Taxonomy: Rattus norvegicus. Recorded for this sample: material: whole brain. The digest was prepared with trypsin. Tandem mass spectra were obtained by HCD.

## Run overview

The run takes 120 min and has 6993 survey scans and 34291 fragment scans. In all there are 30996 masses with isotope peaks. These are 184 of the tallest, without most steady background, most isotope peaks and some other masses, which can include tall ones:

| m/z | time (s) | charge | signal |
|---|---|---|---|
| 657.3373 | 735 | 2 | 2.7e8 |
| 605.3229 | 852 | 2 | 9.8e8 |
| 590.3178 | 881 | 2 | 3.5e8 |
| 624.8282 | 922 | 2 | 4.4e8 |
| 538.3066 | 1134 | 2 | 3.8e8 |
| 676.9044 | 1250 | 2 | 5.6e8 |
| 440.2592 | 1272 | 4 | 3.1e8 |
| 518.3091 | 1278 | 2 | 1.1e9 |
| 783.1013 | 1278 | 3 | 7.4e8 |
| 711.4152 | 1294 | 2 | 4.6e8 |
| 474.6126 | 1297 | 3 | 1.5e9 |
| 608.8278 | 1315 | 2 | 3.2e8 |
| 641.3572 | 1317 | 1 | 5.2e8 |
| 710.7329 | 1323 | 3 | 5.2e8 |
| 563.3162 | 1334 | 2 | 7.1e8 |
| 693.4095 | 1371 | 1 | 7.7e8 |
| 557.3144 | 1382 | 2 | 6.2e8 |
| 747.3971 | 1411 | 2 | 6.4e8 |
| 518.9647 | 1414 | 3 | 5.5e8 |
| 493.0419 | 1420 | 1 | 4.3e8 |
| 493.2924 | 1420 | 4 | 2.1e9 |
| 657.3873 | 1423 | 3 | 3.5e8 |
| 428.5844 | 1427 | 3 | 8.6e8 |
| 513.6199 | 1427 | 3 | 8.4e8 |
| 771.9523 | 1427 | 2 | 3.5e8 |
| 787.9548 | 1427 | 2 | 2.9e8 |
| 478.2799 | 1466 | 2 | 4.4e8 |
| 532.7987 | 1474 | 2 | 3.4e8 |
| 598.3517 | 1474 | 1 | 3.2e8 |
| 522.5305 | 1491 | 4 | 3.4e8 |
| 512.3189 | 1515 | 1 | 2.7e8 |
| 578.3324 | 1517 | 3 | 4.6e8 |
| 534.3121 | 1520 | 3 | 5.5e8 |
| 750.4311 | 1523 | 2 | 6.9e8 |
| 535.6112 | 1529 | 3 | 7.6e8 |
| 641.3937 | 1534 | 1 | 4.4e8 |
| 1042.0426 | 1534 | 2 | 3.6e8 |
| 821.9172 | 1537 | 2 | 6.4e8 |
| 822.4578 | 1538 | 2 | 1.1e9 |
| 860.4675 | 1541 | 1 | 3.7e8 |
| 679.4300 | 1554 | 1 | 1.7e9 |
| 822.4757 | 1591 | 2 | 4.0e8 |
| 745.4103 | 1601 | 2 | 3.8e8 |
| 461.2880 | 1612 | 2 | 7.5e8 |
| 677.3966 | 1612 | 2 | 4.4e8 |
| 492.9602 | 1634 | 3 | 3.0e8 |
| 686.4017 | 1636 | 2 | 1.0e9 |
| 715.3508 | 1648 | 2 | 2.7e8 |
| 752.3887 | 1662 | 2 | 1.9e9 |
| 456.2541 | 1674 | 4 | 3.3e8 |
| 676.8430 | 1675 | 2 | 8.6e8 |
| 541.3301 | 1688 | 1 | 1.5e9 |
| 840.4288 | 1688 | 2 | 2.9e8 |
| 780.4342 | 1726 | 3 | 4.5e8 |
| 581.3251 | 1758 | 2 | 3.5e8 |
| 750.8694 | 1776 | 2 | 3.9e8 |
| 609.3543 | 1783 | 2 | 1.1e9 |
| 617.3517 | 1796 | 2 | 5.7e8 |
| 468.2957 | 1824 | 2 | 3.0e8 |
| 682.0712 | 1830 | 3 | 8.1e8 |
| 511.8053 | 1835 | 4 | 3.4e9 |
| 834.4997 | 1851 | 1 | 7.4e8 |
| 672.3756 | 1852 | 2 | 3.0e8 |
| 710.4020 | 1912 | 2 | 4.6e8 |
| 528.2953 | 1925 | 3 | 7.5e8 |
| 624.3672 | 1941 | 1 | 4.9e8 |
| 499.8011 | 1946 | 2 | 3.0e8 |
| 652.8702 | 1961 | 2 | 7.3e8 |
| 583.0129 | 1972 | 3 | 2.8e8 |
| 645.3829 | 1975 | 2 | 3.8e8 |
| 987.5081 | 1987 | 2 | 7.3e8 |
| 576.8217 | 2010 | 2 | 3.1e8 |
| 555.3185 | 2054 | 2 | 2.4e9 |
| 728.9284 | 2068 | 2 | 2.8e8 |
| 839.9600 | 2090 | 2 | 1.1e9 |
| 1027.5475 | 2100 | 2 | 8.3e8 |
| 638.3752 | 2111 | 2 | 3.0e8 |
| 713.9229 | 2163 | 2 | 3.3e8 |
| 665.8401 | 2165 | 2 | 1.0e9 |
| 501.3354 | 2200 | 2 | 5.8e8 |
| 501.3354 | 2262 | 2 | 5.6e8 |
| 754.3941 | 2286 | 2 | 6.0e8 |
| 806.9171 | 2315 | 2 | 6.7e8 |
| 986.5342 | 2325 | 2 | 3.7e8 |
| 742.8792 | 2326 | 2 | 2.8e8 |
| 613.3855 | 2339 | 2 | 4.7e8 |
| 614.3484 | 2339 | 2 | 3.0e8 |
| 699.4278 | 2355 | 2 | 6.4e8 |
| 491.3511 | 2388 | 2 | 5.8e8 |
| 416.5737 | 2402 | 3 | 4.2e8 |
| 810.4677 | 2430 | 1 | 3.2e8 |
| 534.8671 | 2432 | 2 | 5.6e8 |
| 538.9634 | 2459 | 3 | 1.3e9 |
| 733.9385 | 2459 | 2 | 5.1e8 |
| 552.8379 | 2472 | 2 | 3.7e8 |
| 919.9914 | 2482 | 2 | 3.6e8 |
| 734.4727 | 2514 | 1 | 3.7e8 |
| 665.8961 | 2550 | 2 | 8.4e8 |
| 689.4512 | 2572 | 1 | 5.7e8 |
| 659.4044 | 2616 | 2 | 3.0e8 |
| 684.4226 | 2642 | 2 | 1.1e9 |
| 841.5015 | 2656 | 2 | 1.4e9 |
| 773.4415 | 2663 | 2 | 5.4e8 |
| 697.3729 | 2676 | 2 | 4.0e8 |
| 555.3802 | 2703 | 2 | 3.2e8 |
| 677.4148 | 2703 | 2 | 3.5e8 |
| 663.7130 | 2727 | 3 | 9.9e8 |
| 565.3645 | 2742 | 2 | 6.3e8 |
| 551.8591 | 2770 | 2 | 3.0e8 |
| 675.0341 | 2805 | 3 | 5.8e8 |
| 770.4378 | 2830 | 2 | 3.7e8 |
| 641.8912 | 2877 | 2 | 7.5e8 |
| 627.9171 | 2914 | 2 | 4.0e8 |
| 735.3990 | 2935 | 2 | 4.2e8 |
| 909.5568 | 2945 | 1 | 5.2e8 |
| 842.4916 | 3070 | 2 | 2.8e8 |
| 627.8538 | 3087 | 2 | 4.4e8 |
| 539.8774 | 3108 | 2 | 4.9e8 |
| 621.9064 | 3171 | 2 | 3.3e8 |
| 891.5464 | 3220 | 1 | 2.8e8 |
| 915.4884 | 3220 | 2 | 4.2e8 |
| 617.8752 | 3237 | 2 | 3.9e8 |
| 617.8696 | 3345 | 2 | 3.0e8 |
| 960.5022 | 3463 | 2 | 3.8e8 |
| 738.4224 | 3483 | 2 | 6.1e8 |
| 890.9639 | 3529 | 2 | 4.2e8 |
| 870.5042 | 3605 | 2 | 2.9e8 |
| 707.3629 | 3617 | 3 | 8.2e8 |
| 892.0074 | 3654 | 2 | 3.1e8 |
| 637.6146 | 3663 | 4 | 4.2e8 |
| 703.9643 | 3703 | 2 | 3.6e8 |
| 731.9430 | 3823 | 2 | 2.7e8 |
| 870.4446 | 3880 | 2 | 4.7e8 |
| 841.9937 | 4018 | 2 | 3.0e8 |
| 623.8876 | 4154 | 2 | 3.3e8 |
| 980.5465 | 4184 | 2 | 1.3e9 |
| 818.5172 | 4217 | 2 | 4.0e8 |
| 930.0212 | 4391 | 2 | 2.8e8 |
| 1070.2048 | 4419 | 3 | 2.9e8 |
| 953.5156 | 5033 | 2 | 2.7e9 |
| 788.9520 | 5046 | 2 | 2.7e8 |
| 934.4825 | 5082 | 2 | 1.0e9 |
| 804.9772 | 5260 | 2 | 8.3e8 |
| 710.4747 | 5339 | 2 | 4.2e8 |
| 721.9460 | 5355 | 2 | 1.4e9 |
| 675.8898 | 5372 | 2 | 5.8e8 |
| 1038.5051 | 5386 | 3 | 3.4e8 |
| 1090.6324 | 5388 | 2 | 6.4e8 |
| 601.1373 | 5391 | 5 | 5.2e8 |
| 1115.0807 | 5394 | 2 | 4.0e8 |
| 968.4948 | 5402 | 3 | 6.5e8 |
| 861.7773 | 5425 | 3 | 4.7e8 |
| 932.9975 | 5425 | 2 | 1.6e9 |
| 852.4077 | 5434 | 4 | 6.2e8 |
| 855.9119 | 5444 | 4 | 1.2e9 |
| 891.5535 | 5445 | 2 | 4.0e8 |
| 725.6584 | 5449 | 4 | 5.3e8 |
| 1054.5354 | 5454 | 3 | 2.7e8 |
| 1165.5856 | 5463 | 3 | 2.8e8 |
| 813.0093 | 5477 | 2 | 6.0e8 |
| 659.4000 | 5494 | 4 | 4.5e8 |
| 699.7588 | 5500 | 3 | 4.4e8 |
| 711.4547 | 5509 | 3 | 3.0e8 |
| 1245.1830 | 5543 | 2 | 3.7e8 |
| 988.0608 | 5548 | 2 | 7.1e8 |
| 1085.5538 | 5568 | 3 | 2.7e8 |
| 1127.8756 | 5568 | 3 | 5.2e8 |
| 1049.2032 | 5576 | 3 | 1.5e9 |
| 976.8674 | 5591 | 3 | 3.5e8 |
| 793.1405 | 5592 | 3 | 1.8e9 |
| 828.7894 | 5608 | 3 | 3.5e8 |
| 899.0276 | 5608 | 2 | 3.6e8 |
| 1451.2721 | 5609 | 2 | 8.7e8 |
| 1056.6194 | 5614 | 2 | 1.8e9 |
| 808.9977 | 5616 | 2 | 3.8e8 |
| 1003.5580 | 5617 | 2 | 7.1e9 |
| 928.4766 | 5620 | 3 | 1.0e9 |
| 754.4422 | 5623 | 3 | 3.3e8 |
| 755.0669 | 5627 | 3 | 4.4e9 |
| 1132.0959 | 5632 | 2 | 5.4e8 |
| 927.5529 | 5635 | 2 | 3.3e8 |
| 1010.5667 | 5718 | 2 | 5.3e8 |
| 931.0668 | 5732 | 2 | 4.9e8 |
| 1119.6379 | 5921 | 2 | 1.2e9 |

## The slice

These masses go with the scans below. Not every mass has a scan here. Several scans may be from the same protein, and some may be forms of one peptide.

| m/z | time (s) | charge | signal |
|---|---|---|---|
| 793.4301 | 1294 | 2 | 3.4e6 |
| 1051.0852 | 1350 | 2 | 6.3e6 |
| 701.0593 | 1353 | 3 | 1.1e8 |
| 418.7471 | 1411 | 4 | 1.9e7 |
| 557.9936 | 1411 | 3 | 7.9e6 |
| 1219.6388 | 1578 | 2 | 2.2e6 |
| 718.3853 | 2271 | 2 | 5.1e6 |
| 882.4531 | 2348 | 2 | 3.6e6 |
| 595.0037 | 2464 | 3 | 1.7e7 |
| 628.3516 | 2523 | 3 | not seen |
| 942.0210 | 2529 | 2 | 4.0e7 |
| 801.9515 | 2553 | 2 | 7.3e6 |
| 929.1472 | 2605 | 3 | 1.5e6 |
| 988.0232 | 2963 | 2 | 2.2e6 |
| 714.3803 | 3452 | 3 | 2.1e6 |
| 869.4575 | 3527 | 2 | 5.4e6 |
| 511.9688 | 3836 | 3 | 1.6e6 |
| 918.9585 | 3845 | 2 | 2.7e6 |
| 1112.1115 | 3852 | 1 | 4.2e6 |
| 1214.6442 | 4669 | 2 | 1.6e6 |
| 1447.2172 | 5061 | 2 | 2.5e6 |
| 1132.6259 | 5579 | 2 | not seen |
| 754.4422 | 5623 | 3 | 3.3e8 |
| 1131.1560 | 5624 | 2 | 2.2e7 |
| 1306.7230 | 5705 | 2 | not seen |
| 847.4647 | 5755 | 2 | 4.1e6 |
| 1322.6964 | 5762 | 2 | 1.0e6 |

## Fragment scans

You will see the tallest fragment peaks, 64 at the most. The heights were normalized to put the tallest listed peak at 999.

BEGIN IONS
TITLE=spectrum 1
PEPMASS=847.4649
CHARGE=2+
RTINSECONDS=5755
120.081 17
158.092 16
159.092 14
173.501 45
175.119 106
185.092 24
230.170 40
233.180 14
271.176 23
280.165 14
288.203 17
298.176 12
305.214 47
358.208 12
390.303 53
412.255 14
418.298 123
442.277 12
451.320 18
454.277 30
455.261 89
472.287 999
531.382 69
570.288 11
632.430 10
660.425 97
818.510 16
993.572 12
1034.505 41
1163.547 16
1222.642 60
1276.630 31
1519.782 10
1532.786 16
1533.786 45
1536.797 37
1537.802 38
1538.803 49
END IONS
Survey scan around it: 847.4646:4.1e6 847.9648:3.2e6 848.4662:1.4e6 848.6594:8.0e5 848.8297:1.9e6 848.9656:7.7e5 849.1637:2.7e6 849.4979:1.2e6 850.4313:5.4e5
Top hit: (tmtpro)-LLEWFNDPSLR (99%)
Protein: Rap guanine nucleotide exchange factor 2 (Rapgef2, F1M386)
Fragment assignments:
y1	175.119
y2	288.203
y4	472.287
y8	1034.505
y9	1163.547
y10	1276.630
b1	418.298
b2	531.382
b3	660.425
b5	993.572
b7	1222.642
y1-NH3	158.092
y2-NH3	271.176
y3-NH3	358.208
y4-H2O	454.277
y4-NH3	455.261
y5-NH3	570.288
a1	390.303
a3	632.430
int PS	185.092
int PSL-H2O	280.165
int PSL	298.176
Imm-F	120.081
Imm-W	159.092
whole tag	305.214

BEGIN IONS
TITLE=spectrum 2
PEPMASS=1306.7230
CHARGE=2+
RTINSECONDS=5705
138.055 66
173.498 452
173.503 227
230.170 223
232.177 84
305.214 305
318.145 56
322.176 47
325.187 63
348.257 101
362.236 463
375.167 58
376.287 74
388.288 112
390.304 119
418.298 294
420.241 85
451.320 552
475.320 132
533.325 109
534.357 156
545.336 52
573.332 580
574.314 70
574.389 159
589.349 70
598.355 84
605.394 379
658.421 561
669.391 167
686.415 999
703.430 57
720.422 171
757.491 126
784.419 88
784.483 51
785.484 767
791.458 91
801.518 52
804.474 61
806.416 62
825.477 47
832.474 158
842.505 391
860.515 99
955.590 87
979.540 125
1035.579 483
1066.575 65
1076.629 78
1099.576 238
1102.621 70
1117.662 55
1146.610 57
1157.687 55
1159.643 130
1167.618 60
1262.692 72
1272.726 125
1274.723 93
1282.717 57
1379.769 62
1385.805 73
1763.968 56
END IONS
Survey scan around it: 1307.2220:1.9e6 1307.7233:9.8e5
Top hit: (tmtpro)-GPNIVGPYGILQPFADAM(ox)K(tmtpro) (99%)
Protein: NADH-ubiquinone oxidoreductase chain 1 (Mt-nd1, P03889)
Fragment assignments:
y1	451.320
y2	598.355
y3	669.391
y4	784.419
y7	1099.576
b1	362.236
b3	573.332
b4	686.415
b5	785.484
b6	842.505
b8	1102.621
b9	1159.643
b10	1272.726
b11	1385.805
y2-CH4SO	534.357
y3-CH4SO	605.394
y4-CH4SO	720.422
y5-CH4SO	791.458
y7-CH4SO	1035.579
y14-CH4SO	1763.968
b6-NH3	825.477
a3	545.336
a4	658.421
a5	757.491
prec-CH4SO^2+	1274.723
int GPY	318.145
int PNI	325.187
int GPYG	375.167
whole tag	305.214

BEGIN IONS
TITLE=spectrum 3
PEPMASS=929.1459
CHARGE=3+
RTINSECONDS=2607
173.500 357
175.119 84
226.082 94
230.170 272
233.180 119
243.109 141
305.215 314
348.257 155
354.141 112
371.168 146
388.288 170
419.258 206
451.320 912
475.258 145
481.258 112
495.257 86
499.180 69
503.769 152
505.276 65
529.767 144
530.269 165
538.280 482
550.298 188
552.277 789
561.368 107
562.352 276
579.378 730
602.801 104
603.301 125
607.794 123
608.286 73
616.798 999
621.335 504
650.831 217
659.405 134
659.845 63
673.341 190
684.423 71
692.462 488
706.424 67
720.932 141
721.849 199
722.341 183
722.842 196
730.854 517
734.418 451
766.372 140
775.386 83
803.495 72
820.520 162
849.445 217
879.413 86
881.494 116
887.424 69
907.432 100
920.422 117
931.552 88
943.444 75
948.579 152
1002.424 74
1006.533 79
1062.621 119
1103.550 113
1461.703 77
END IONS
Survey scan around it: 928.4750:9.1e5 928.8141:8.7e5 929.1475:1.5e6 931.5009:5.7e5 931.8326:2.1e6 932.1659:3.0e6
Top hit: (tmtpro)-NMALDM(ox)GNEIDAQNQQIQK(tmtpro) (90%)
Protein: Synaptosomal-associated protein 23 (Snap23, O70377)
Fragment assignments:
y1	451.320
y2	579.378
y3	692.462
y4	820.520
y5	948.579
y6	1062.621
b1	419.258
b2	550.298
b3	621.335
b4	734.418
b5	849.445
y2-H2O	561.368
y2-NH3	562.352
y4-NH3	803.495
y5-NH3	931.552
b8-CH4SO	1103.550
a4	706.424
int QNQ	371.168
whole tag	305.215

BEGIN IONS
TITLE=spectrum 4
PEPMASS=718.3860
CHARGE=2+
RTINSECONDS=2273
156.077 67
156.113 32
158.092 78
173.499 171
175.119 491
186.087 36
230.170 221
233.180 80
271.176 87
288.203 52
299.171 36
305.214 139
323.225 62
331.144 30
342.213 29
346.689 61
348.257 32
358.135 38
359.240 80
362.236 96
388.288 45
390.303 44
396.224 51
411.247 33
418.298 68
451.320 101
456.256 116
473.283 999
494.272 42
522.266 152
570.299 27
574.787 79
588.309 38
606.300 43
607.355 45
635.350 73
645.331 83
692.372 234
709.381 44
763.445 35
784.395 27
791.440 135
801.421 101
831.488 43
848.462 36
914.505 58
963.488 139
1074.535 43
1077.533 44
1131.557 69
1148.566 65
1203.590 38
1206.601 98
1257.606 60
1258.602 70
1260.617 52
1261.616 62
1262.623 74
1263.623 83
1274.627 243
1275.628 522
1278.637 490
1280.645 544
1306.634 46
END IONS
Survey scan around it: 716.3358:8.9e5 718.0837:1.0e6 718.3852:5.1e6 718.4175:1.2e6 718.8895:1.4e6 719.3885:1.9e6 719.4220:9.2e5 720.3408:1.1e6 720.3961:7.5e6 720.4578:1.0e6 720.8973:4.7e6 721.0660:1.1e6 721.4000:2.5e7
Top hit: (tmtpro)-GC(cam)LGVGDNALR (99%)
Protein: F-box and leucine-rich repeat protein 20 (Fbxl20, A0ABK0LPF2)
Fragment assignments:
y1	175.119
y2	288.203
y3	359.240
y4	473.283
y5	588.309
y6	645.331
y8	801.421
y9	914.505
y10	1074.535
b1	362.236
b2	522.266
b3	635.350
b4	692.372
b5	791.440
b6	848.462
b7	963.488
b8	1077.533
b9	1148.566
y1-NH3	158.092
y2-NH3	271.176
y3-NH3	342.213
y4-NH3	456.256
y5-H2O	570.299
y8-NH3	784.395
a2	494.272
a3	607.355
a5	763.445
prec-H2O^2+	709.381
int NA	186.087
int NAL	299.171
int C(cam)LG	331.144
int GDNA	358.135
whole tag	305.214

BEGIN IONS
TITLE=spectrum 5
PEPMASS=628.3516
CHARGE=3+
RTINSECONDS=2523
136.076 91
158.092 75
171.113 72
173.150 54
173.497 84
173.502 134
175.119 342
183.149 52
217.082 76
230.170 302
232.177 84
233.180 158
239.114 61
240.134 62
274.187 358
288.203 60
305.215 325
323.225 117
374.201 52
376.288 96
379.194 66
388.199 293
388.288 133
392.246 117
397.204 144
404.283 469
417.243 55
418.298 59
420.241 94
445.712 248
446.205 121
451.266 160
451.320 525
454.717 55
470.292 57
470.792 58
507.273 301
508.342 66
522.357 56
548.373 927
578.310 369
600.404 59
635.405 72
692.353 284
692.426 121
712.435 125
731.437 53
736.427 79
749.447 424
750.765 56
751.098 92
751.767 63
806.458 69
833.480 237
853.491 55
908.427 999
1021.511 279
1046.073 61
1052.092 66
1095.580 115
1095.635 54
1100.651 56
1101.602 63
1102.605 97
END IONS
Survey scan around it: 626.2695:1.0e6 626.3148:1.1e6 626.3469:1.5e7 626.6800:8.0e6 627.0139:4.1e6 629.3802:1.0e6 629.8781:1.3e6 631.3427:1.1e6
Top hit: (tmtpro)-SDANTDLIGGSPK(tmtpro) (99%)
Protein: Monocarboxylate transporter 1 (Slc16a1, P53987)
Fragment assignments:
y1	451.320
y2	548.373
y3	635.405
y4	692.426
y5	749.447
b1	392.246
b2	507.273
b3	578.310
b4	692.353
b6	908.427
b7	1021.511
y5-H2O	731.437
int IG	171.113
int TD	217.082
whole tag	305.215

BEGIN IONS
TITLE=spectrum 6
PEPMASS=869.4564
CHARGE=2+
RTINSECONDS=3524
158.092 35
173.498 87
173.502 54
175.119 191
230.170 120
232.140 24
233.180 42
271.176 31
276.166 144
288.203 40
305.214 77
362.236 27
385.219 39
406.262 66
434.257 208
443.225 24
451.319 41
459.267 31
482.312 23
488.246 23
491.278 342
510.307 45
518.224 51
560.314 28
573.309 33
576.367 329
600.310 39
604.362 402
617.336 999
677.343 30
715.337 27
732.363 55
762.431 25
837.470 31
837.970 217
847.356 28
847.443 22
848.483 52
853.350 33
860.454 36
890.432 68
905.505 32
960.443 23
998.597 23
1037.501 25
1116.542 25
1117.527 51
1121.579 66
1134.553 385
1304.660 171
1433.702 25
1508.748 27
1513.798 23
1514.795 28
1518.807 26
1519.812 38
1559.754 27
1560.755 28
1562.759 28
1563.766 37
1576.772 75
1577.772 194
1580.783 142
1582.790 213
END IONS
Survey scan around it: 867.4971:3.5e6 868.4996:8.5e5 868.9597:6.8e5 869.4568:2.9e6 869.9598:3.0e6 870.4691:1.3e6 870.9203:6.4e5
Top hit: (tmtpro)-EGLPFGTDGTGNIR (99%)
Protein: Adhesion G protein-coupled receptor A1 (Adgra1, A0ABK0LBU6)
Fragment assignments:
y1	175.119
y2	288.203
y4	459.267
y5	560.314
y6	617.336
y7	732.363
y9	890.432
y10	1037.501
y11	1134.553
y13	1304.660
b1	434.257
b2	491.278
b3	604.362
b5	848.483
b6	905.505
b8	1121.579
y1-NH3	158.092
y2-NH3	271.176
y3-NH3	385.219
y6-NH3	600.310
y7-NH3	715.337
y11-H2O	1116.542
y11-NH3	1117.527
a1	406.262
a3	576.367
prec-H2O^2+	860.454
int PFGTD	518.224
whole tag	305.214

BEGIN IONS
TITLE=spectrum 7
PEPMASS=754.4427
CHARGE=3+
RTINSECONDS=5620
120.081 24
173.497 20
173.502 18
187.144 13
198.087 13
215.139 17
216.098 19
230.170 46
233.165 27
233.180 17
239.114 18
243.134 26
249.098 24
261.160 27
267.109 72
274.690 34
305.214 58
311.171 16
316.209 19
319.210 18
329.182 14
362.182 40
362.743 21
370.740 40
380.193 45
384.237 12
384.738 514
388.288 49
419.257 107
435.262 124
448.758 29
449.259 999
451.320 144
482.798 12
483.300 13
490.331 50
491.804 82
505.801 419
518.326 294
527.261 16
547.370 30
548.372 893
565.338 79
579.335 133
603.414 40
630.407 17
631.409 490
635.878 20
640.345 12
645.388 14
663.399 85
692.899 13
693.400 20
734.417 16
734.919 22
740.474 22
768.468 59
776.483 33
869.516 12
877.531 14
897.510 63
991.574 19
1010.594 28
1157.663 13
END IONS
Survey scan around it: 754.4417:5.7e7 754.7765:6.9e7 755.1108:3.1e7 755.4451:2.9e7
Top hit: (tmtpro)-NVIHELFLNTLDPK(tmtpro) (99%)
Protein: Acyl-CoA thioesterase 9 (Acot9, F7ETS0)
Fragment assignments:
y1	451.320
y2	548.372
y2^2+	274.690
y3	663.399
y4	776.483
y5	877.531
y6	991.574
b1	419.257
b2	518.326
b3	631.409
b4	768.468
b4^2+	384.738
b5	897.510
b5^2+	449.259
b6	1010.594
b6^2+	505.801
b7	1157.663
b7^2+	579.335
b8^2+	635.878
b9^2+	692.899
y3-H2O	645.388
b10-H2O^2+	734.417
a2	490.331
a3	603.414
a4	740.474
a5	869.516
int TL-CO	187.144
int NT-H2O	198.087
int TL	215.139
int NT	216.098
int LF-CO	233.165
int HE-CO	239.114
int EL	243.134
int HE-H2O	249.098
int LF	261.160
int HE	267.109
int LNT-H2O	311.171
int LNT	329.182
int IHE-H2O	362.182
int IHE	380.193
int HELF	527.261
Imm-F	120.081
whole tag	305.214
b9^2+ iso1	693.400
b10-H2O^2+ iso1	734.919

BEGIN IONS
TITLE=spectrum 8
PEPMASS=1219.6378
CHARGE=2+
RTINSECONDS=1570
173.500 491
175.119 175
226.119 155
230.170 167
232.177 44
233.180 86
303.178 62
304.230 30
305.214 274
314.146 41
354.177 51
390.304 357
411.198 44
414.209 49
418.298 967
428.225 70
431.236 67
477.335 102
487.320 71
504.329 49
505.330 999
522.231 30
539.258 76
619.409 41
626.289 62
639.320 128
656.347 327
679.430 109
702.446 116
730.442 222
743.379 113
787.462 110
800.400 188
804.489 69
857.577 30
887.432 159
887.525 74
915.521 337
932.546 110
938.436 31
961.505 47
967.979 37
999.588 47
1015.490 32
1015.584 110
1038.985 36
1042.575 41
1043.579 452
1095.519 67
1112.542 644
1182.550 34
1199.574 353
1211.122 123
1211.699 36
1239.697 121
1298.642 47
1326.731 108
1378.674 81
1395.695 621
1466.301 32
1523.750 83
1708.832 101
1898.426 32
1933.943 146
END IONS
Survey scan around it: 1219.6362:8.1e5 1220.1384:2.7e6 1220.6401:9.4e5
Top hit: (tmtpro)-LSPQGQQPVSPQSGSPQQQR (99%)
Protein: Synapsin-3 (Syn3, O70441)
Fragment assignments:
y1	175.119
y2	303.178
y3	431.236
y5	656.347
y6	743.379
y7	800.400
y8	887.432
y9	1015.490
y10	1112.542
y11	1199.574
y12	1298.642
y13	1395.695
y14	1523.750
y16	1708.832
y18	1933.943
b1	418.298
b2	505.330
b4	730.442
b5	787.462
b6	915.521
b7	1043.579
b9	1239.697
b10	1326.731
y3-NH3	414.209
y5-NH3	639.320
y10-NH3	1095.519
y11-NH3	1182.550
y13-NH3	1378.674
b2-H2O	487.320
a1	390.304
a2	477.335
a4	702.446
a6	887.525
a7	1015.584
a9	1211.699
prec-NH3^2+	1211.122
int PQ	226.119
int QGQ	314.146
int QQP	354.177
int PQGQ	411.198
int PQGQQ	539.258
whole tag	305.214

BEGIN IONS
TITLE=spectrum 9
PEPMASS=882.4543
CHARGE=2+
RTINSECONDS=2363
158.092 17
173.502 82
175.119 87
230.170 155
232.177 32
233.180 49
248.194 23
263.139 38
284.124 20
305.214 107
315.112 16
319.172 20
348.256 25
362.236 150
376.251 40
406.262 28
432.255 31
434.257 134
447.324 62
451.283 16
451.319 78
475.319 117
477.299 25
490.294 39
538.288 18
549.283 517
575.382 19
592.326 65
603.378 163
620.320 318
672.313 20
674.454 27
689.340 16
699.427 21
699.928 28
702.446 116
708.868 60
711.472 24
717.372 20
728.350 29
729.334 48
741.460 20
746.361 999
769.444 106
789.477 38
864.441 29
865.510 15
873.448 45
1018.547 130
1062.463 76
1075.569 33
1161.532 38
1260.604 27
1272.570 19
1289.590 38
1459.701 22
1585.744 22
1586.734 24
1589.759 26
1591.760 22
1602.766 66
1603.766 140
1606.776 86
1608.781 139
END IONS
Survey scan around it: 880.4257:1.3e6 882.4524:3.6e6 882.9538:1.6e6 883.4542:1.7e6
Top hit: (tmtpro)-GIQVSNDGPC(cam)LGSR (99%)
Protein: Long-chain-fatty-acid--CoA ligase 1 (Acsl1, P18163)
Fragment assignments:
y1	175.119
y3	319.172
y4	432.255
y6	689.340
y7	746.361
y10	1062.463
y11	1161.532
y12	1289.590
b1	362.236
b2	475.319
b3	603.378
b4	702.446
b5	789.477
b7	1018.547
b8	1075.569
y1-NH3	158.092
y6-NH3	672.313
y7-H2O	728.350
y7-NH3	729.334
y12-NH3	1272.570
a2	447.324
a3	575.382
a4	674.454
prec-H2O^2+	873.448
int GPC(cam)	315.112
whole tag	305.214

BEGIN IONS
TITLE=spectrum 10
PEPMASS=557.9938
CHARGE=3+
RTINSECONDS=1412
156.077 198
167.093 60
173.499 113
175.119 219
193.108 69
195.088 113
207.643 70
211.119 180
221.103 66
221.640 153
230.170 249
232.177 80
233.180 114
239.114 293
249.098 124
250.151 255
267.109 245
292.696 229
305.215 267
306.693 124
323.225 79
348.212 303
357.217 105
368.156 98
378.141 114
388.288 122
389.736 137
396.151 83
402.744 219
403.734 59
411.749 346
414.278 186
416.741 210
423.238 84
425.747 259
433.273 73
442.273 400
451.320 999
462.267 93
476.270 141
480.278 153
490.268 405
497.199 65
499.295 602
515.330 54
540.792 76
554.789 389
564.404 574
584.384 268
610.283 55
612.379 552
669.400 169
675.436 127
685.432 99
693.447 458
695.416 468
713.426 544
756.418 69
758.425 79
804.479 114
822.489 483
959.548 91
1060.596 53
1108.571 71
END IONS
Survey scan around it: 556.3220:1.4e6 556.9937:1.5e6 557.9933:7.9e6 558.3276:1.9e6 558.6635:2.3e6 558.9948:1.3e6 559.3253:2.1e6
Top hit: (tmtpro)-HGLTHEELK(tmtpro) (99%)
Protein: Thyroid hormone receptor-associated protein 3 (Thrap3, Q5M7V8)
Fragment assignments:
y1	451.320
y2	564.404
y3	693.447
y4	822.489
y4^2+	411.749
y5	959.548
y5^2+	480.278
y6	1060.596
b1	442.273
b1^2+	221.640
b2	499.295
b2^2+	250.151
b3	612.379
b3^2+	306.693
b4	713.426
b4^2+	357.217
b5^2+	425.747
b6^2+	490.268
b7	1108.571
b7^2+	554.789
y3-H2O	675.436
y4-H2O	804.479
y4-H2O^2+	402.744
b4-H2O	695.416
b4-H2O^2+	348.212
b5-H2O^2+	416.741
a1	414.278
a3	584.384
a4	685.432
int TH-CO	211.119
int TH-H2O	221.103
int TH	239.114
int HE-H2O	249.098
int HE	267.109
int THE	368.156
int HEE-H2O	378.141
int HEE	396.151
int THEE	497.199
whole tag	305.215

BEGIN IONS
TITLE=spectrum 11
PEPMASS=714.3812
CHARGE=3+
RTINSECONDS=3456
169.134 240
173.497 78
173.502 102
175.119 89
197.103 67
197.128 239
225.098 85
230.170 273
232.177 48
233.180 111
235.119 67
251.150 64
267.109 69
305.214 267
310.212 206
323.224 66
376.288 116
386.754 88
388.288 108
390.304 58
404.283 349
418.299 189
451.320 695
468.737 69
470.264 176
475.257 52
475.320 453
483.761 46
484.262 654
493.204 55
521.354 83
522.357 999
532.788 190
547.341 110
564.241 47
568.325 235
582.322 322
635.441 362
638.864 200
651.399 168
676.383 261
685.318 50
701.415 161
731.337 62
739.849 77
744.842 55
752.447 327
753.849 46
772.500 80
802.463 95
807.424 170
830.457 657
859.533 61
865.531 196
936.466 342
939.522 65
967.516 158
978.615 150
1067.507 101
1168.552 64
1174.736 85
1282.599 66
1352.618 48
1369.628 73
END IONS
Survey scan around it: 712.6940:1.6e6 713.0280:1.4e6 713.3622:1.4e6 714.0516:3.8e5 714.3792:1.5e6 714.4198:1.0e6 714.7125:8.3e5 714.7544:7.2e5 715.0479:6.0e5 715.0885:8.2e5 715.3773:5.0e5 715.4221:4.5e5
Top hit: (tmtpro)-IEEMEMTNSHLAK(tmtpro) (99%)
Protein: Leucine-rich repeat flightless-interacting protein 2 (Lrrfip2, Q4V7E8)
Fragment assignments:
y1	451.320
y2	522.357
y3	635.441
y4	772.500
y4^2+	386.754
y5	859.533
b1	418.299
b2	547.341
b3	676.383
b4	807.424
b5	936.466
b6	1067.507
b7	1168.552
b8	1282.599
b9	1369.628
b10^2+	753.849
b10-H2O^2+	744.842
a1	390.304
whole tag	305.214

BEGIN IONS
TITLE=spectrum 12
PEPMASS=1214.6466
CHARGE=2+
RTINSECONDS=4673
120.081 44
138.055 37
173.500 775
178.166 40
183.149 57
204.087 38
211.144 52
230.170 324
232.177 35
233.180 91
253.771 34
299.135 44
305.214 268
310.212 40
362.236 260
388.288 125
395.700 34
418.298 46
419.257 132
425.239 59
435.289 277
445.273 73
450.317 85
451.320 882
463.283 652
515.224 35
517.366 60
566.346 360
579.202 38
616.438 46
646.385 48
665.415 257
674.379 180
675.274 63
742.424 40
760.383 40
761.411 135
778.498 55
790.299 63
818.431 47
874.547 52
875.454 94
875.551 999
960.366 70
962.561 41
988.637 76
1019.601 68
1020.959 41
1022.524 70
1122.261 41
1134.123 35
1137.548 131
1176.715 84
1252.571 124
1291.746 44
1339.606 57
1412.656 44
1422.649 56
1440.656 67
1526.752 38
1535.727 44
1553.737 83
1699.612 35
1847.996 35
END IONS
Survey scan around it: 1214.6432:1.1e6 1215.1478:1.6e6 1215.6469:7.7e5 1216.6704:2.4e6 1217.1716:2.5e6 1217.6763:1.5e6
Top hit: (tmtpro)-GTPNSGGFDDSTLPLVDK(tmtpro) (99%)
Protein: Splicing regulator ARVCF (Arvcf, B4F7F3)
Fragment assignments:
y1	451.320
y2	566.346
y3	665.415
y4	778.498
y5	875.551
y6	988.637
y8	1176.715
y9	1291.746
b1	362.236
b2	463.283
b4	674.379
b5	761.411
b6	818.431
b7	875.454
b8	1022.524
b9	1137.548
b10	1252.571
b11	1339.606
b12	1440.656
b13	1553.737
b2-H2O	445.273
b12-H2O	1422.649
b13-H2O	1535.727
a2	435.289
a4	646.385
a12	1412.656
int LP-CO	183.149
int LP	211.144
int PNS	299.135
int PLV	310.212
int PLVD	425.239
Imm-F	120.081
whole tag	305.214

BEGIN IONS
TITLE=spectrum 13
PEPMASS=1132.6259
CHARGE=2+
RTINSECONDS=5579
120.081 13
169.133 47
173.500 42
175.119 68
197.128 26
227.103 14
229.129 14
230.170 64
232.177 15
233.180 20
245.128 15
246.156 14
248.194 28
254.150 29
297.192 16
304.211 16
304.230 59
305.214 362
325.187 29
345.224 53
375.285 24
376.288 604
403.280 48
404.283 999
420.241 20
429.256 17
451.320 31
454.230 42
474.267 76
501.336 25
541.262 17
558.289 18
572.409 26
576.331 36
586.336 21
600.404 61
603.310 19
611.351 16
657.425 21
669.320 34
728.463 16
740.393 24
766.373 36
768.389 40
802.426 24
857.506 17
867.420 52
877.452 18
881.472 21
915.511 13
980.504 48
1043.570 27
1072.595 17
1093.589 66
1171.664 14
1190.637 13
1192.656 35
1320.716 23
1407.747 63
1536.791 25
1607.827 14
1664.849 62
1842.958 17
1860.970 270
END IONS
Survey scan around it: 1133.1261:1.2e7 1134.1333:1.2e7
Top hit: (tmtpro)-VPVGAESQVLLTYEEVAR (99%)
Protein: MAGUK p55 subfamily member 3 (Mpp3, O88954)
Fragment assignments:
y1	175.119
y2	246.156
y3	345.224
y4	474.267
y5	603.310
y6	766.373
y7	867.420
y8	980.504
y9	1093.589
y10	1192.656
y11	1320.716
y12	1407.747
y13	1536.791
y14	1607.827
y15	1664.849
y17	1860.970
b1	404.283
b2	501.336
b3	600.404
b4	657.425
b5	728.463
b6	857.506
b8	1072.595
b9	1171.664
y2-NH3	229.129
y17-H2O	1842.958
a1	376.288
a3	572.409
int PV-CO	169.133
int PV	197.128
int PVG	254.150
int PVGA	325.187
int PVGAE	454.230
int PVGAES	541.262
whole tag	305.214

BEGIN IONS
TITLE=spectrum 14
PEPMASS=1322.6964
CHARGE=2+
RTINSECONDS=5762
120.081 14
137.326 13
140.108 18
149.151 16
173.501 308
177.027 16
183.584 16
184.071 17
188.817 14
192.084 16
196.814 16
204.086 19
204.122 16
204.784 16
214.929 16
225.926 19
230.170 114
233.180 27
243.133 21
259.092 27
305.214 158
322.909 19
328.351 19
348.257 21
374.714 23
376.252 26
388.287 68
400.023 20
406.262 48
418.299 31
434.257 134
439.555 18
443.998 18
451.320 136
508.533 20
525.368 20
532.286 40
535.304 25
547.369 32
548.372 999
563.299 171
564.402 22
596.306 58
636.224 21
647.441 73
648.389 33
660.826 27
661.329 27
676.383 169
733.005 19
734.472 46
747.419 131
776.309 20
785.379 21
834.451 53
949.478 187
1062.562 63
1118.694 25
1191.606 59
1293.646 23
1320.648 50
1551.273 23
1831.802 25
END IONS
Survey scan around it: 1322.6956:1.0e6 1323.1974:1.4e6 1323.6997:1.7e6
Top hit: (tmtpro)-EELASDLEEMATSSISVPK(tmtpro) (99%)
Protein: Nucleolar protein 56 (Nop56, F7FCF9)
Fragment assignments:
y1	451.320
y2	548.372
y3	647.441
y4	734.472
b1	434.257
b2	563.299
b3	676.383
b4	747.419
b5	834.451
b6	949.478
b7	1062.562
b8	1191.606
b9	1320.648
a1	406.262
a2	535.304
a3	648.389
int EL	243.133
int EE	259.092
whole tag	305.214

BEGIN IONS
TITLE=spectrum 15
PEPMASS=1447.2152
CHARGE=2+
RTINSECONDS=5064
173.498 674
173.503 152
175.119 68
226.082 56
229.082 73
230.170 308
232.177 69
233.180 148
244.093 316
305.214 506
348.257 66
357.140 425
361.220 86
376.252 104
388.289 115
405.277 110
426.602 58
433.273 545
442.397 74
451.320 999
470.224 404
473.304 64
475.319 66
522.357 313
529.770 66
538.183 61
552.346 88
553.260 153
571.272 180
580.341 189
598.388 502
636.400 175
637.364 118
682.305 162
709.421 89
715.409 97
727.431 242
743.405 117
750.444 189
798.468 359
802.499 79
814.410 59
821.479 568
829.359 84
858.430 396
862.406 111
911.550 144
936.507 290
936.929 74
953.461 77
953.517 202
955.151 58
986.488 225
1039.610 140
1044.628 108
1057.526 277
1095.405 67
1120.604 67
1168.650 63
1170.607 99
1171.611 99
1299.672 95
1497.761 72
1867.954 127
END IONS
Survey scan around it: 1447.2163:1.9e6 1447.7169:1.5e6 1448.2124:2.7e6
Top hit: (tmtpro)-QFYDQALQQAVMDDDANNAK(tmtpro) (99%)
Protein: CD81 antigen (Cd81, Q62745)
Fragment assignments:
y1	451.320
y2	522.357
y3	636.400
y4	750.444
y5	821.479
y6	936.507
b1	433.273
b2	580.341
b3	743.405
b4	858.430
b5	986.488
b6	1057.526
b7	1170.607
b10	1497.761
a1	405.277
a2	552.346
a3	715.409
whole tag	305.214
b7 iso1	1171.611

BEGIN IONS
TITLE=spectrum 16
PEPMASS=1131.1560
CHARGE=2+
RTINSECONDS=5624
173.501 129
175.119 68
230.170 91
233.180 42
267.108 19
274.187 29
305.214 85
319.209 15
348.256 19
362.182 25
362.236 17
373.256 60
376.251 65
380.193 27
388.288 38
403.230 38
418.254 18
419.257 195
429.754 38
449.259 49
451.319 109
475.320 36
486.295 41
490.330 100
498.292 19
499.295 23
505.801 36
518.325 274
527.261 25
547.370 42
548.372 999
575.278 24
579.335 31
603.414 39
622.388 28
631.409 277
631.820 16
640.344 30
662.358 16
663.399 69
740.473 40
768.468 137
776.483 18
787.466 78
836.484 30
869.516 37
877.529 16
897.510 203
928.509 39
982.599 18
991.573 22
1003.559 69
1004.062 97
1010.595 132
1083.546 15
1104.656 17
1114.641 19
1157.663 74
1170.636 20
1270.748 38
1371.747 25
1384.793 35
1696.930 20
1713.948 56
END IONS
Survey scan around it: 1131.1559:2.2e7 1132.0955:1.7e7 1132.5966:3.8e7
The same neutral mass as scan 7, in a different charge state and at about the same time. Shared peaks include that scan's b7, b7^2+, y1, y2, y3, y4, y5 and y6.
Top hit: (tmtpro)-NVIHELFLNTLDPK(tmtpro) (99%)
Protein: Acyl-CoA thioesterase 9 (Acot9, F7ETS0)
Fragment assignments:
y1	451.319
y2	548.372
y3	663.399
y4	776.483
y5	877.529
y6	991.573
y7	1104.656
b1	419.257
b2	518.325
b3	631.409
b4	768.468
b5	897.510
b6	1010.595
b7	1157.663
b7^2+	579.335
b8	1270.748
b9	1384.793
b12	1713.948
b12-NH3	1696.930
a2	490.330
a3	603.414
a4	740.473
a5	869.516
a6	982.599
int HE	267.108
int IHE-H2O	362.182
int IHE	380.193
int HELF	527.261
whole tag	305.214
Looks chimeric with: (tmtpro)-GHYTEGAELVDSVLDVVR (2+, m/z 1132.10): y1 175.119, y2 274.187, y3 373.256, b2 499.295, b3 662.358, y7 787.466, y10 1114.641, y13 1371.747

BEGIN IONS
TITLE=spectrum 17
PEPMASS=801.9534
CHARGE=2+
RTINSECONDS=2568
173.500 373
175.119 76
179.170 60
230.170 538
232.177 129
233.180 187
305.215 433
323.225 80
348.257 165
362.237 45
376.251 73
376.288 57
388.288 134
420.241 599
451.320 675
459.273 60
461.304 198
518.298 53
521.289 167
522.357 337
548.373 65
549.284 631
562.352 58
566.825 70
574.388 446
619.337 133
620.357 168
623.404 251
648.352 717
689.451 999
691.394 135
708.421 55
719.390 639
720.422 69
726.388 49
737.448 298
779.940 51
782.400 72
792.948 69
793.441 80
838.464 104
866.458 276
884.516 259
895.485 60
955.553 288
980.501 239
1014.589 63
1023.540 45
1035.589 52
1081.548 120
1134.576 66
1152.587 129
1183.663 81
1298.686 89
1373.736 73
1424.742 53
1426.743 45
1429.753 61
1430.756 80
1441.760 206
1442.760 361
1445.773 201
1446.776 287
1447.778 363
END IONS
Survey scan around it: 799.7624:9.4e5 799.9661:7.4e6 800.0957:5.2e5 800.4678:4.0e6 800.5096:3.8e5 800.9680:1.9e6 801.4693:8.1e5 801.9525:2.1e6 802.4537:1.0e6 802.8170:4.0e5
Top hit: (tmtpro)-DEVAFNTAK(tmtpro) (99%)
Protein: RCG42525 (Mtus2, A6K190)
Fragment assignments:
y1	451.320
y2	522.357
y3	623.404
y4	737.448
y5	884.516
y6	955.553
y8	1183.663
b1	420.241
b2	549.284
b3	648.352
b4	719.390
b5	866.458
b6	980.501
b7	1081.548
b8	1152.587
y4-NH3	720.422
b8-H2O	1134.576
a2	521.289
a3	620.357
a4	691.394
a5	838.464
prec-H2O^2+	792.948
prec-NH3^2+	793.441
whole tag	305.215

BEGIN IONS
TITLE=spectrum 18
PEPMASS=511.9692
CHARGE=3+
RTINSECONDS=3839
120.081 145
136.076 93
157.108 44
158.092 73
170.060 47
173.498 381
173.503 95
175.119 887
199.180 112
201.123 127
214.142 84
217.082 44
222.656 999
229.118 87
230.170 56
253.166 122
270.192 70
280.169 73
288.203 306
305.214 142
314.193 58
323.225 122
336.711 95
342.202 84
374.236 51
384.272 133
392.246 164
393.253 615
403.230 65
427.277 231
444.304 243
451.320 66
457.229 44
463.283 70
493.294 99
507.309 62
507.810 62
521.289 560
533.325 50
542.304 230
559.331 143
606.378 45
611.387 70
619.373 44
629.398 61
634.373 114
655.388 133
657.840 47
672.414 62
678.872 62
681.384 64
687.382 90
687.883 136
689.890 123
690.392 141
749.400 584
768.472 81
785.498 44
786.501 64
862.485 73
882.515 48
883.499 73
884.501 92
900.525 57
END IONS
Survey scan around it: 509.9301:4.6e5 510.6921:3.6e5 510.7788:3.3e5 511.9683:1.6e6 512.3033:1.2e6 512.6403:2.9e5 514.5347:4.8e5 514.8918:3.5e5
Top hit: (tmtpro)-SEIDLLDIRR (99%)
Protein: Annexin A3 (Anxa3, P14669)
Fragment assignments:
y1	175.119
y3	444.304
y3^2+	222.656
y4	559.331
y4^2+	280.169
y5	672.414
y5^2+	336.711
y6	785.498
y6^2+	393.253
y7	900.525
y8^2+	507.309
b1	392.246
b2	521.289
b3	634.373
b4	749.400
b5	862.485
y1-H2O	157.108
y1-NH3	158.092
y2-NH3	314.193
y3-NH3	427.277
y3-NH3^2+	214.142
y4-NH3	542.304
y5-NH3	655.388
y6-NH3	768.472
y7-H2O	882.515
y7-NH3	883.499
a2	493.294
a3	606.378
int ID-CO	201.123
int ID	229.118
int IR	270.192
int IDL	342.202
int DLLD	457.229
whole tag	305.214
y8^2+ iso1	507.810

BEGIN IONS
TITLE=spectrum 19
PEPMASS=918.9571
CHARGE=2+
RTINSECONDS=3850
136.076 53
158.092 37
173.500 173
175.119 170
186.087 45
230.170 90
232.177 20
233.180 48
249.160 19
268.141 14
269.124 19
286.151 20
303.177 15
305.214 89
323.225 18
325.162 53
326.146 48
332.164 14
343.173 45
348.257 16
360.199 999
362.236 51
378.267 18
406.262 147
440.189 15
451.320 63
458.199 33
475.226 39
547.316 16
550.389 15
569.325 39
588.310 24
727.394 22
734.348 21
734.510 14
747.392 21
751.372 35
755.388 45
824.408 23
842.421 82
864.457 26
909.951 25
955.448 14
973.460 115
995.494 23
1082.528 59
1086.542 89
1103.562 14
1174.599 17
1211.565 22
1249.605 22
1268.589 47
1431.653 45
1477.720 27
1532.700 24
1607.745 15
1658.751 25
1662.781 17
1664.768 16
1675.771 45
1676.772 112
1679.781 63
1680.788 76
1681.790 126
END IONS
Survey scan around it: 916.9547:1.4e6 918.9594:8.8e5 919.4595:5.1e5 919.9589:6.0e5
Top hit: (tmtpro)-TYGESMLYLDGQR (99%)
Protein: Acyl-CoA thioesterase 9 (Acot9, F7ETS0)
Fragment assignments:
y1	175.119
y2	303.177
y3	360.199
y4	475.226
y5	588.310
y6	751.372
y7	864.457
y8	995.494
y9	1082.528
y10	1211.565
y11	1268.589
y12	1431.653
b1	406.262
b2	569.325
b4	755.388
b5	842.421
b6	973.460
b7	1086.542
b8	1249.605
b10	1477.720
y1-NH3	158.092
y2-NH3	286.151
y3-NH3	343.173
y4-NH3	458.199
y6-NH3	734.348
b5-H2O	824.408
b6-H2O	955.448
a1	378.267
a4	727.394
prec-H2O^2+	909.951
int GQ	186.087
int SML	332.164
Imm-Y	136.076
whole tag	305.214

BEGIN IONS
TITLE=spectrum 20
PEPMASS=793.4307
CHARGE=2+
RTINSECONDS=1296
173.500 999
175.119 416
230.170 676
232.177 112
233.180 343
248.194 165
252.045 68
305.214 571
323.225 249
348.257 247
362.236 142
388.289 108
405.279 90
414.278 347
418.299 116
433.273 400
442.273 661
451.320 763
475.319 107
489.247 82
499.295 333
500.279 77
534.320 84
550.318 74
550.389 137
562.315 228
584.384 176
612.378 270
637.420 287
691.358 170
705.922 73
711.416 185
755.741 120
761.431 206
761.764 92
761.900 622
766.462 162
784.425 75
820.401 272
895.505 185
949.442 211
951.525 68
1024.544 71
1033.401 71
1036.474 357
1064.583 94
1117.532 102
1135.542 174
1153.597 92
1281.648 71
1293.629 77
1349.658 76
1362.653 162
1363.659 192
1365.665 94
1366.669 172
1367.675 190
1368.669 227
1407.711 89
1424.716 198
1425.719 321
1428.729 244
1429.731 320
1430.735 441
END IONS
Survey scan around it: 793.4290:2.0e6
Top hit: (tmtpro)-QEEEESVK(tmtpro) (99%)
Protein: YTH domain-containing family protein (Ythdf2, B2GUU1)
Fragment assignments:
y1	451.320
y2	550.389
y3	637.420
y4	766.462
y5	895.505
y6	1024.544
y7	1153.597
b1	433.273
b2	562.315
b3	691.358
b4	820.401
b5	949.442
b6	1036.474
b7	1135.542
b7-H2O	1117.532
a1	405.279
a2	534.320
prec-H2O^2+	784.425
whole tag	305.214

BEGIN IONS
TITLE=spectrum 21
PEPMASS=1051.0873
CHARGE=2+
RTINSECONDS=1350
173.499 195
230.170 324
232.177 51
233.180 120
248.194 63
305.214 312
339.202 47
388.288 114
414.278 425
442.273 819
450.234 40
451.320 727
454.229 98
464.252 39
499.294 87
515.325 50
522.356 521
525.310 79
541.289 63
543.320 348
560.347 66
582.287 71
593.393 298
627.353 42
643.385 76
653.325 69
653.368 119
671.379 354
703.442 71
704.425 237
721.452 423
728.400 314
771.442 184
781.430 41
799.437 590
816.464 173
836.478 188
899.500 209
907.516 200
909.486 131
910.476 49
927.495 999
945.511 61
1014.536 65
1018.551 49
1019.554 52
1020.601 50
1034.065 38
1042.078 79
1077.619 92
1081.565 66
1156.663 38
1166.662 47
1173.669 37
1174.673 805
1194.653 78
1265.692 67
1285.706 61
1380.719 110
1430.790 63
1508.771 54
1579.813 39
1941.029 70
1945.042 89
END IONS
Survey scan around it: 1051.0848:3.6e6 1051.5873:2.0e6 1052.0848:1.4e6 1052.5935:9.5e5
Top hit: (tmtpro)-HTQGAQPGLADQAAK(tmtpro) (99%)
Protein: SRC kinase signaling inhibitor 1 (Srcin1, Q9QXY2)
Fragment assignments:
y1	451.320
y2	522.356
y3	593.393
y4	721.452
y5	836.478
y6	907.516
y7	1020.601
y8	1077.619
y9	1174.673
y12	1430.790
b1	442.273
b2	543.320
b3	671.379
b4	728.400
b5	799.437
b6	927.495
b8	1081.565
b8^2+	541.289
b9	1194.653
b10	1265.692
b11	1380.719
b12	1508.771
b13	1579.813
y4-H2O	703.442
y4-NH3	704.425
y9-H2O	1156.663
y10-NH3	1285.706
b2-H2O	525.310
b3-H2O	653.368
b5-H2O	781.430
b6-H2O	909.486
b6-NH3	910.476
a1	414.278
a2	515.325
a3	643.385
a5	771.442
a6	899.500
a9	1166.662
prec-H2O^2+	1042.078
int PGLA	339.202
int PGLAD	454.229
int PGLADQ	582.287
whole tag	305.214

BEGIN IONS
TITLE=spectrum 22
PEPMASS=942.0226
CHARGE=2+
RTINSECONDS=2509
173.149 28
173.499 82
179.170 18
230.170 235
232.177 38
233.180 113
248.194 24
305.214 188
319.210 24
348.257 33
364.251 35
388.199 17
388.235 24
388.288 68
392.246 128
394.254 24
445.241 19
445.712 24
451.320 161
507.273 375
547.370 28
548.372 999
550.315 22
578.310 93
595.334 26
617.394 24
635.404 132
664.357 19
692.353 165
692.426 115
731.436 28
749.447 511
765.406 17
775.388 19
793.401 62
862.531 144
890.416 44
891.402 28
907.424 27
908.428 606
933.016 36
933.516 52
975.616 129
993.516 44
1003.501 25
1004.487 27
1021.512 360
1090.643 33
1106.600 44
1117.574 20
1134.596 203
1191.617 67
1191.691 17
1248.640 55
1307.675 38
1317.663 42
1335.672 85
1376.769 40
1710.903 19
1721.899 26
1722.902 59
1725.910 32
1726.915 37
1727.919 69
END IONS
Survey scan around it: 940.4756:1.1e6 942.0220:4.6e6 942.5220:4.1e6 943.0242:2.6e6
The same neutral mass as scan 5, in a different charge state and at about the same time. The peaks in common include scan 5's b4, b6, b7, y1, y2, y3, y4 and y5.
Top hit: (tmtpro)-SDANTDLIGGSPK(tmtpro) (99%)
Protein: Monocarboxylate transporter 1 (Slc16a1, P53987)
Fragment assignments:
y1	451.320
y2	548.372
y3	635.404
y4	692.426
y5	749.447
y6	862.531
y7	975.616
y8	1090.643
y9	1191.691
y11	1376.769
b1	392.246
b2	507.273
b3	578.310
b4	692.353
b5	793.401
b6	908.428
b7	1021.512
b8	1134.596
b9	1191.617
b10	1248.640
b11	1335.672
y3-H2O	617.394
y5-H2O	731.436
b5-H2O	775.388
b6-H2O	890.416
b6-NH3	891.402
b7-H2O	1003.501
b7-NH3	1004.487
b8-NH3	1117.574
b11-H2O	1317.663
a1	364.251
a3	550.315
a4	664.357
a5	765.406
a7	993.516
a8	1106.600
a11	1307.675
prec-H2O^2+	933.016
prec-NH3^2+	933.516
whole tag	305.214

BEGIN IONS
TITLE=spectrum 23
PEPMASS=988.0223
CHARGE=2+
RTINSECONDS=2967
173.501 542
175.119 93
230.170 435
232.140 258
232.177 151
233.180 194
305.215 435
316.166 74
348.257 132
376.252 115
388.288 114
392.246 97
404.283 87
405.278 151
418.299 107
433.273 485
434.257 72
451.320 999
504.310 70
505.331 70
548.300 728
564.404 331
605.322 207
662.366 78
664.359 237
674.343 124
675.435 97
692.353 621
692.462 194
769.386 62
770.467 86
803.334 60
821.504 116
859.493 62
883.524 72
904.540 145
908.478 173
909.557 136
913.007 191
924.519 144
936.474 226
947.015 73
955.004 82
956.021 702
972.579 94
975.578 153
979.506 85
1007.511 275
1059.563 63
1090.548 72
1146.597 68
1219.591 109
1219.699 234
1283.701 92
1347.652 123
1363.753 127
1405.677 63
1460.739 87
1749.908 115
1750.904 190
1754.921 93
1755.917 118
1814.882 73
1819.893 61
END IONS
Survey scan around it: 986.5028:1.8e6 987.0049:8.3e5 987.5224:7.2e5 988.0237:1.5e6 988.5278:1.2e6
Top hit: (tmtpro)-QDGSPFAM(ox)EQIK(tmtpro) (99%)
Protein: 3-hydroxyisobutyryl-CoA hydrolase, mitochondrial (Hibch, Q5XIE6)
Fragment assignments:
y1	451.320
y2	564.404
y3	692.462
y4	821.504
y8	1283.701
b1	433.273
b2	548.300
b3	605.322
b4	692.353
b6	936.474
b7	1007.511
y3-NH3	675.435
y5-CH4SO	904.540
y6-CH4SO	975.578
y8-CH4SO	1219.699
y10-CH4SO	1363.753
b4-H2O	674.343
b8-CH4SO	1090.548
b9-CH4SO	1219.591
b10-CH4SO	1347.652
b11-CH4SO	1460.739
a1	405.278
a4	664.359
a6	908.478
prec-CH4SO^2+	956.021
prec-NH3^2+	979.506
int PFA	316.166
whole tag	305.215

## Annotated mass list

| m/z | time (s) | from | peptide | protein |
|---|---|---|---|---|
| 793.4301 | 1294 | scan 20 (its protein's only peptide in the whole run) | (tmtpro)-QEEEESVK(tmtpro) | Ythdf2 (rests on one peptide) |
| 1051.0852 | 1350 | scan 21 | (tmtpro)-HTQGAQPGLADQAAK(tmtpro) | Srcin1 |
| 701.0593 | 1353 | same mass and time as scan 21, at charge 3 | (tmtpro)-HTQGAQPGLADQAAK(tmtpro) | Srcin1 |
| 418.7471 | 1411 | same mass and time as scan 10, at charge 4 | (tmtpro)-HGLTHEELK(tmtpro) | Thrap3 |
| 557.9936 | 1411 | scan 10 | (tmtpro)-HGLTHEELK(tmtpro) | Thrap3 |
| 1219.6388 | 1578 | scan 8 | (tmtpro)-LSPQGQQPVSPQSGSPQQQR | Syn3 |
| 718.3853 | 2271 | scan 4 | (tmtpro)-GC(cam)LGVGDNALR | Fbxl20 |
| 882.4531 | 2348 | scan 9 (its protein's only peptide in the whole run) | (tmtpro)-GIQVSNDGPC(cam)LGSR | Acsl1 (rests on one peptide) |
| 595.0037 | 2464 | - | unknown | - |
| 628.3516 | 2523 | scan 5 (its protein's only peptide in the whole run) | (tmtpro)-SDANTDLIGGSPK(tmtpro) | Slc16a1 (rests on one peptide) |
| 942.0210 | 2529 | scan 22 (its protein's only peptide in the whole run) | (tmtpro)-SDANTDLIGGSPK(tmtpro) | Slc16a1 (rests on one peptide) |
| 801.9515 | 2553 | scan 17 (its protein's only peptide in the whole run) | (tmtpro)-DEVAFNTAK(tmtpro) | Mtus2 (rests on one peptide) |
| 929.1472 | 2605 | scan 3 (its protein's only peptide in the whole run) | (tmtpro)-NMALDM(ox)GNEIDAQNQQIQK(tmtpro) | Snap23 (rests on one peptide) |
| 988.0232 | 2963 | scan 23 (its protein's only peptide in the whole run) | (tmtpro)-QDGSPFAM(ox)EQIK(tmtpro) | Hibch (rests on one peptide) |
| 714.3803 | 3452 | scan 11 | (tmtpro)-IEEMEMTNSHLAK(tmtpro) | Lrrfip2 |
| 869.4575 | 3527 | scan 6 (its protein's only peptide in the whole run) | (tmtpro)-EGLPFGTDGTGNIR | Adgra1 (rests on one peptide) |
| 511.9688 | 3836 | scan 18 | (tmtpro)-SEIDLLDIRR | Anxa3 |
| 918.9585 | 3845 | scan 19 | (tmtpro)-TYGESMLYLDGQR | Acot9 |
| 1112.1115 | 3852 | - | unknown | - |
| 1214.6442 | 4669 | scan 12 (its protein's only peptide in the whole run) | (tmtpro)-GTPNSGGFDDSTLPLVDK(tmtpro) | Arvcf (rests on one peptide) |
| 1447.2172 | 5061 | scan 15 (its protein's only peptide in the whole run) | (tmtpro)-QFYDQALQQAVMDDDANNAK(tmtpro) | Cd81 (rests on one peptide) |
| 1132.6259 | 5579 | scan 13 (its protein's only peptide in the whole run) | (tmtpro)-VPVGAESQVLLTYEEVAR | Mpp3 (rests on one peptide) |
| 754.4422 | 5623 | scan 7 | (tmtpro)-NVIHELFLNTLDPK(tmtpro) | Acot9 |
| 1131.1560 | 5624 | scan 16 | (tmtpro)-NVIHELFLNTLDPK(tmtpro) | Acot9 |
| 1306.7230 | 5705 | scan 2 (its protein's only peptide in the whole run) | (tmtpro)-GPNIVGPYGILQPFADAM(ox)K(tmtpro) | Mt-nd1 (rests on one peptide) |
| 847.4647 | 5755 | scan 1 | (tmtpro)-LLEWFNDPSLR | Rapgef2 |
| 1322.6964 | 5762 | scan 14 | (tmtpro)-EELASDLEEMATSSISVPK(tmtpro) | Nop56 |

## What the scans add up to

- Scans 7, 16 and 19: 2 peptides of Acyl-CoA thioesterase 9 (Acot9, F7ETS0). These scans cover residues 265-278 and 414-426 of its 445 residues.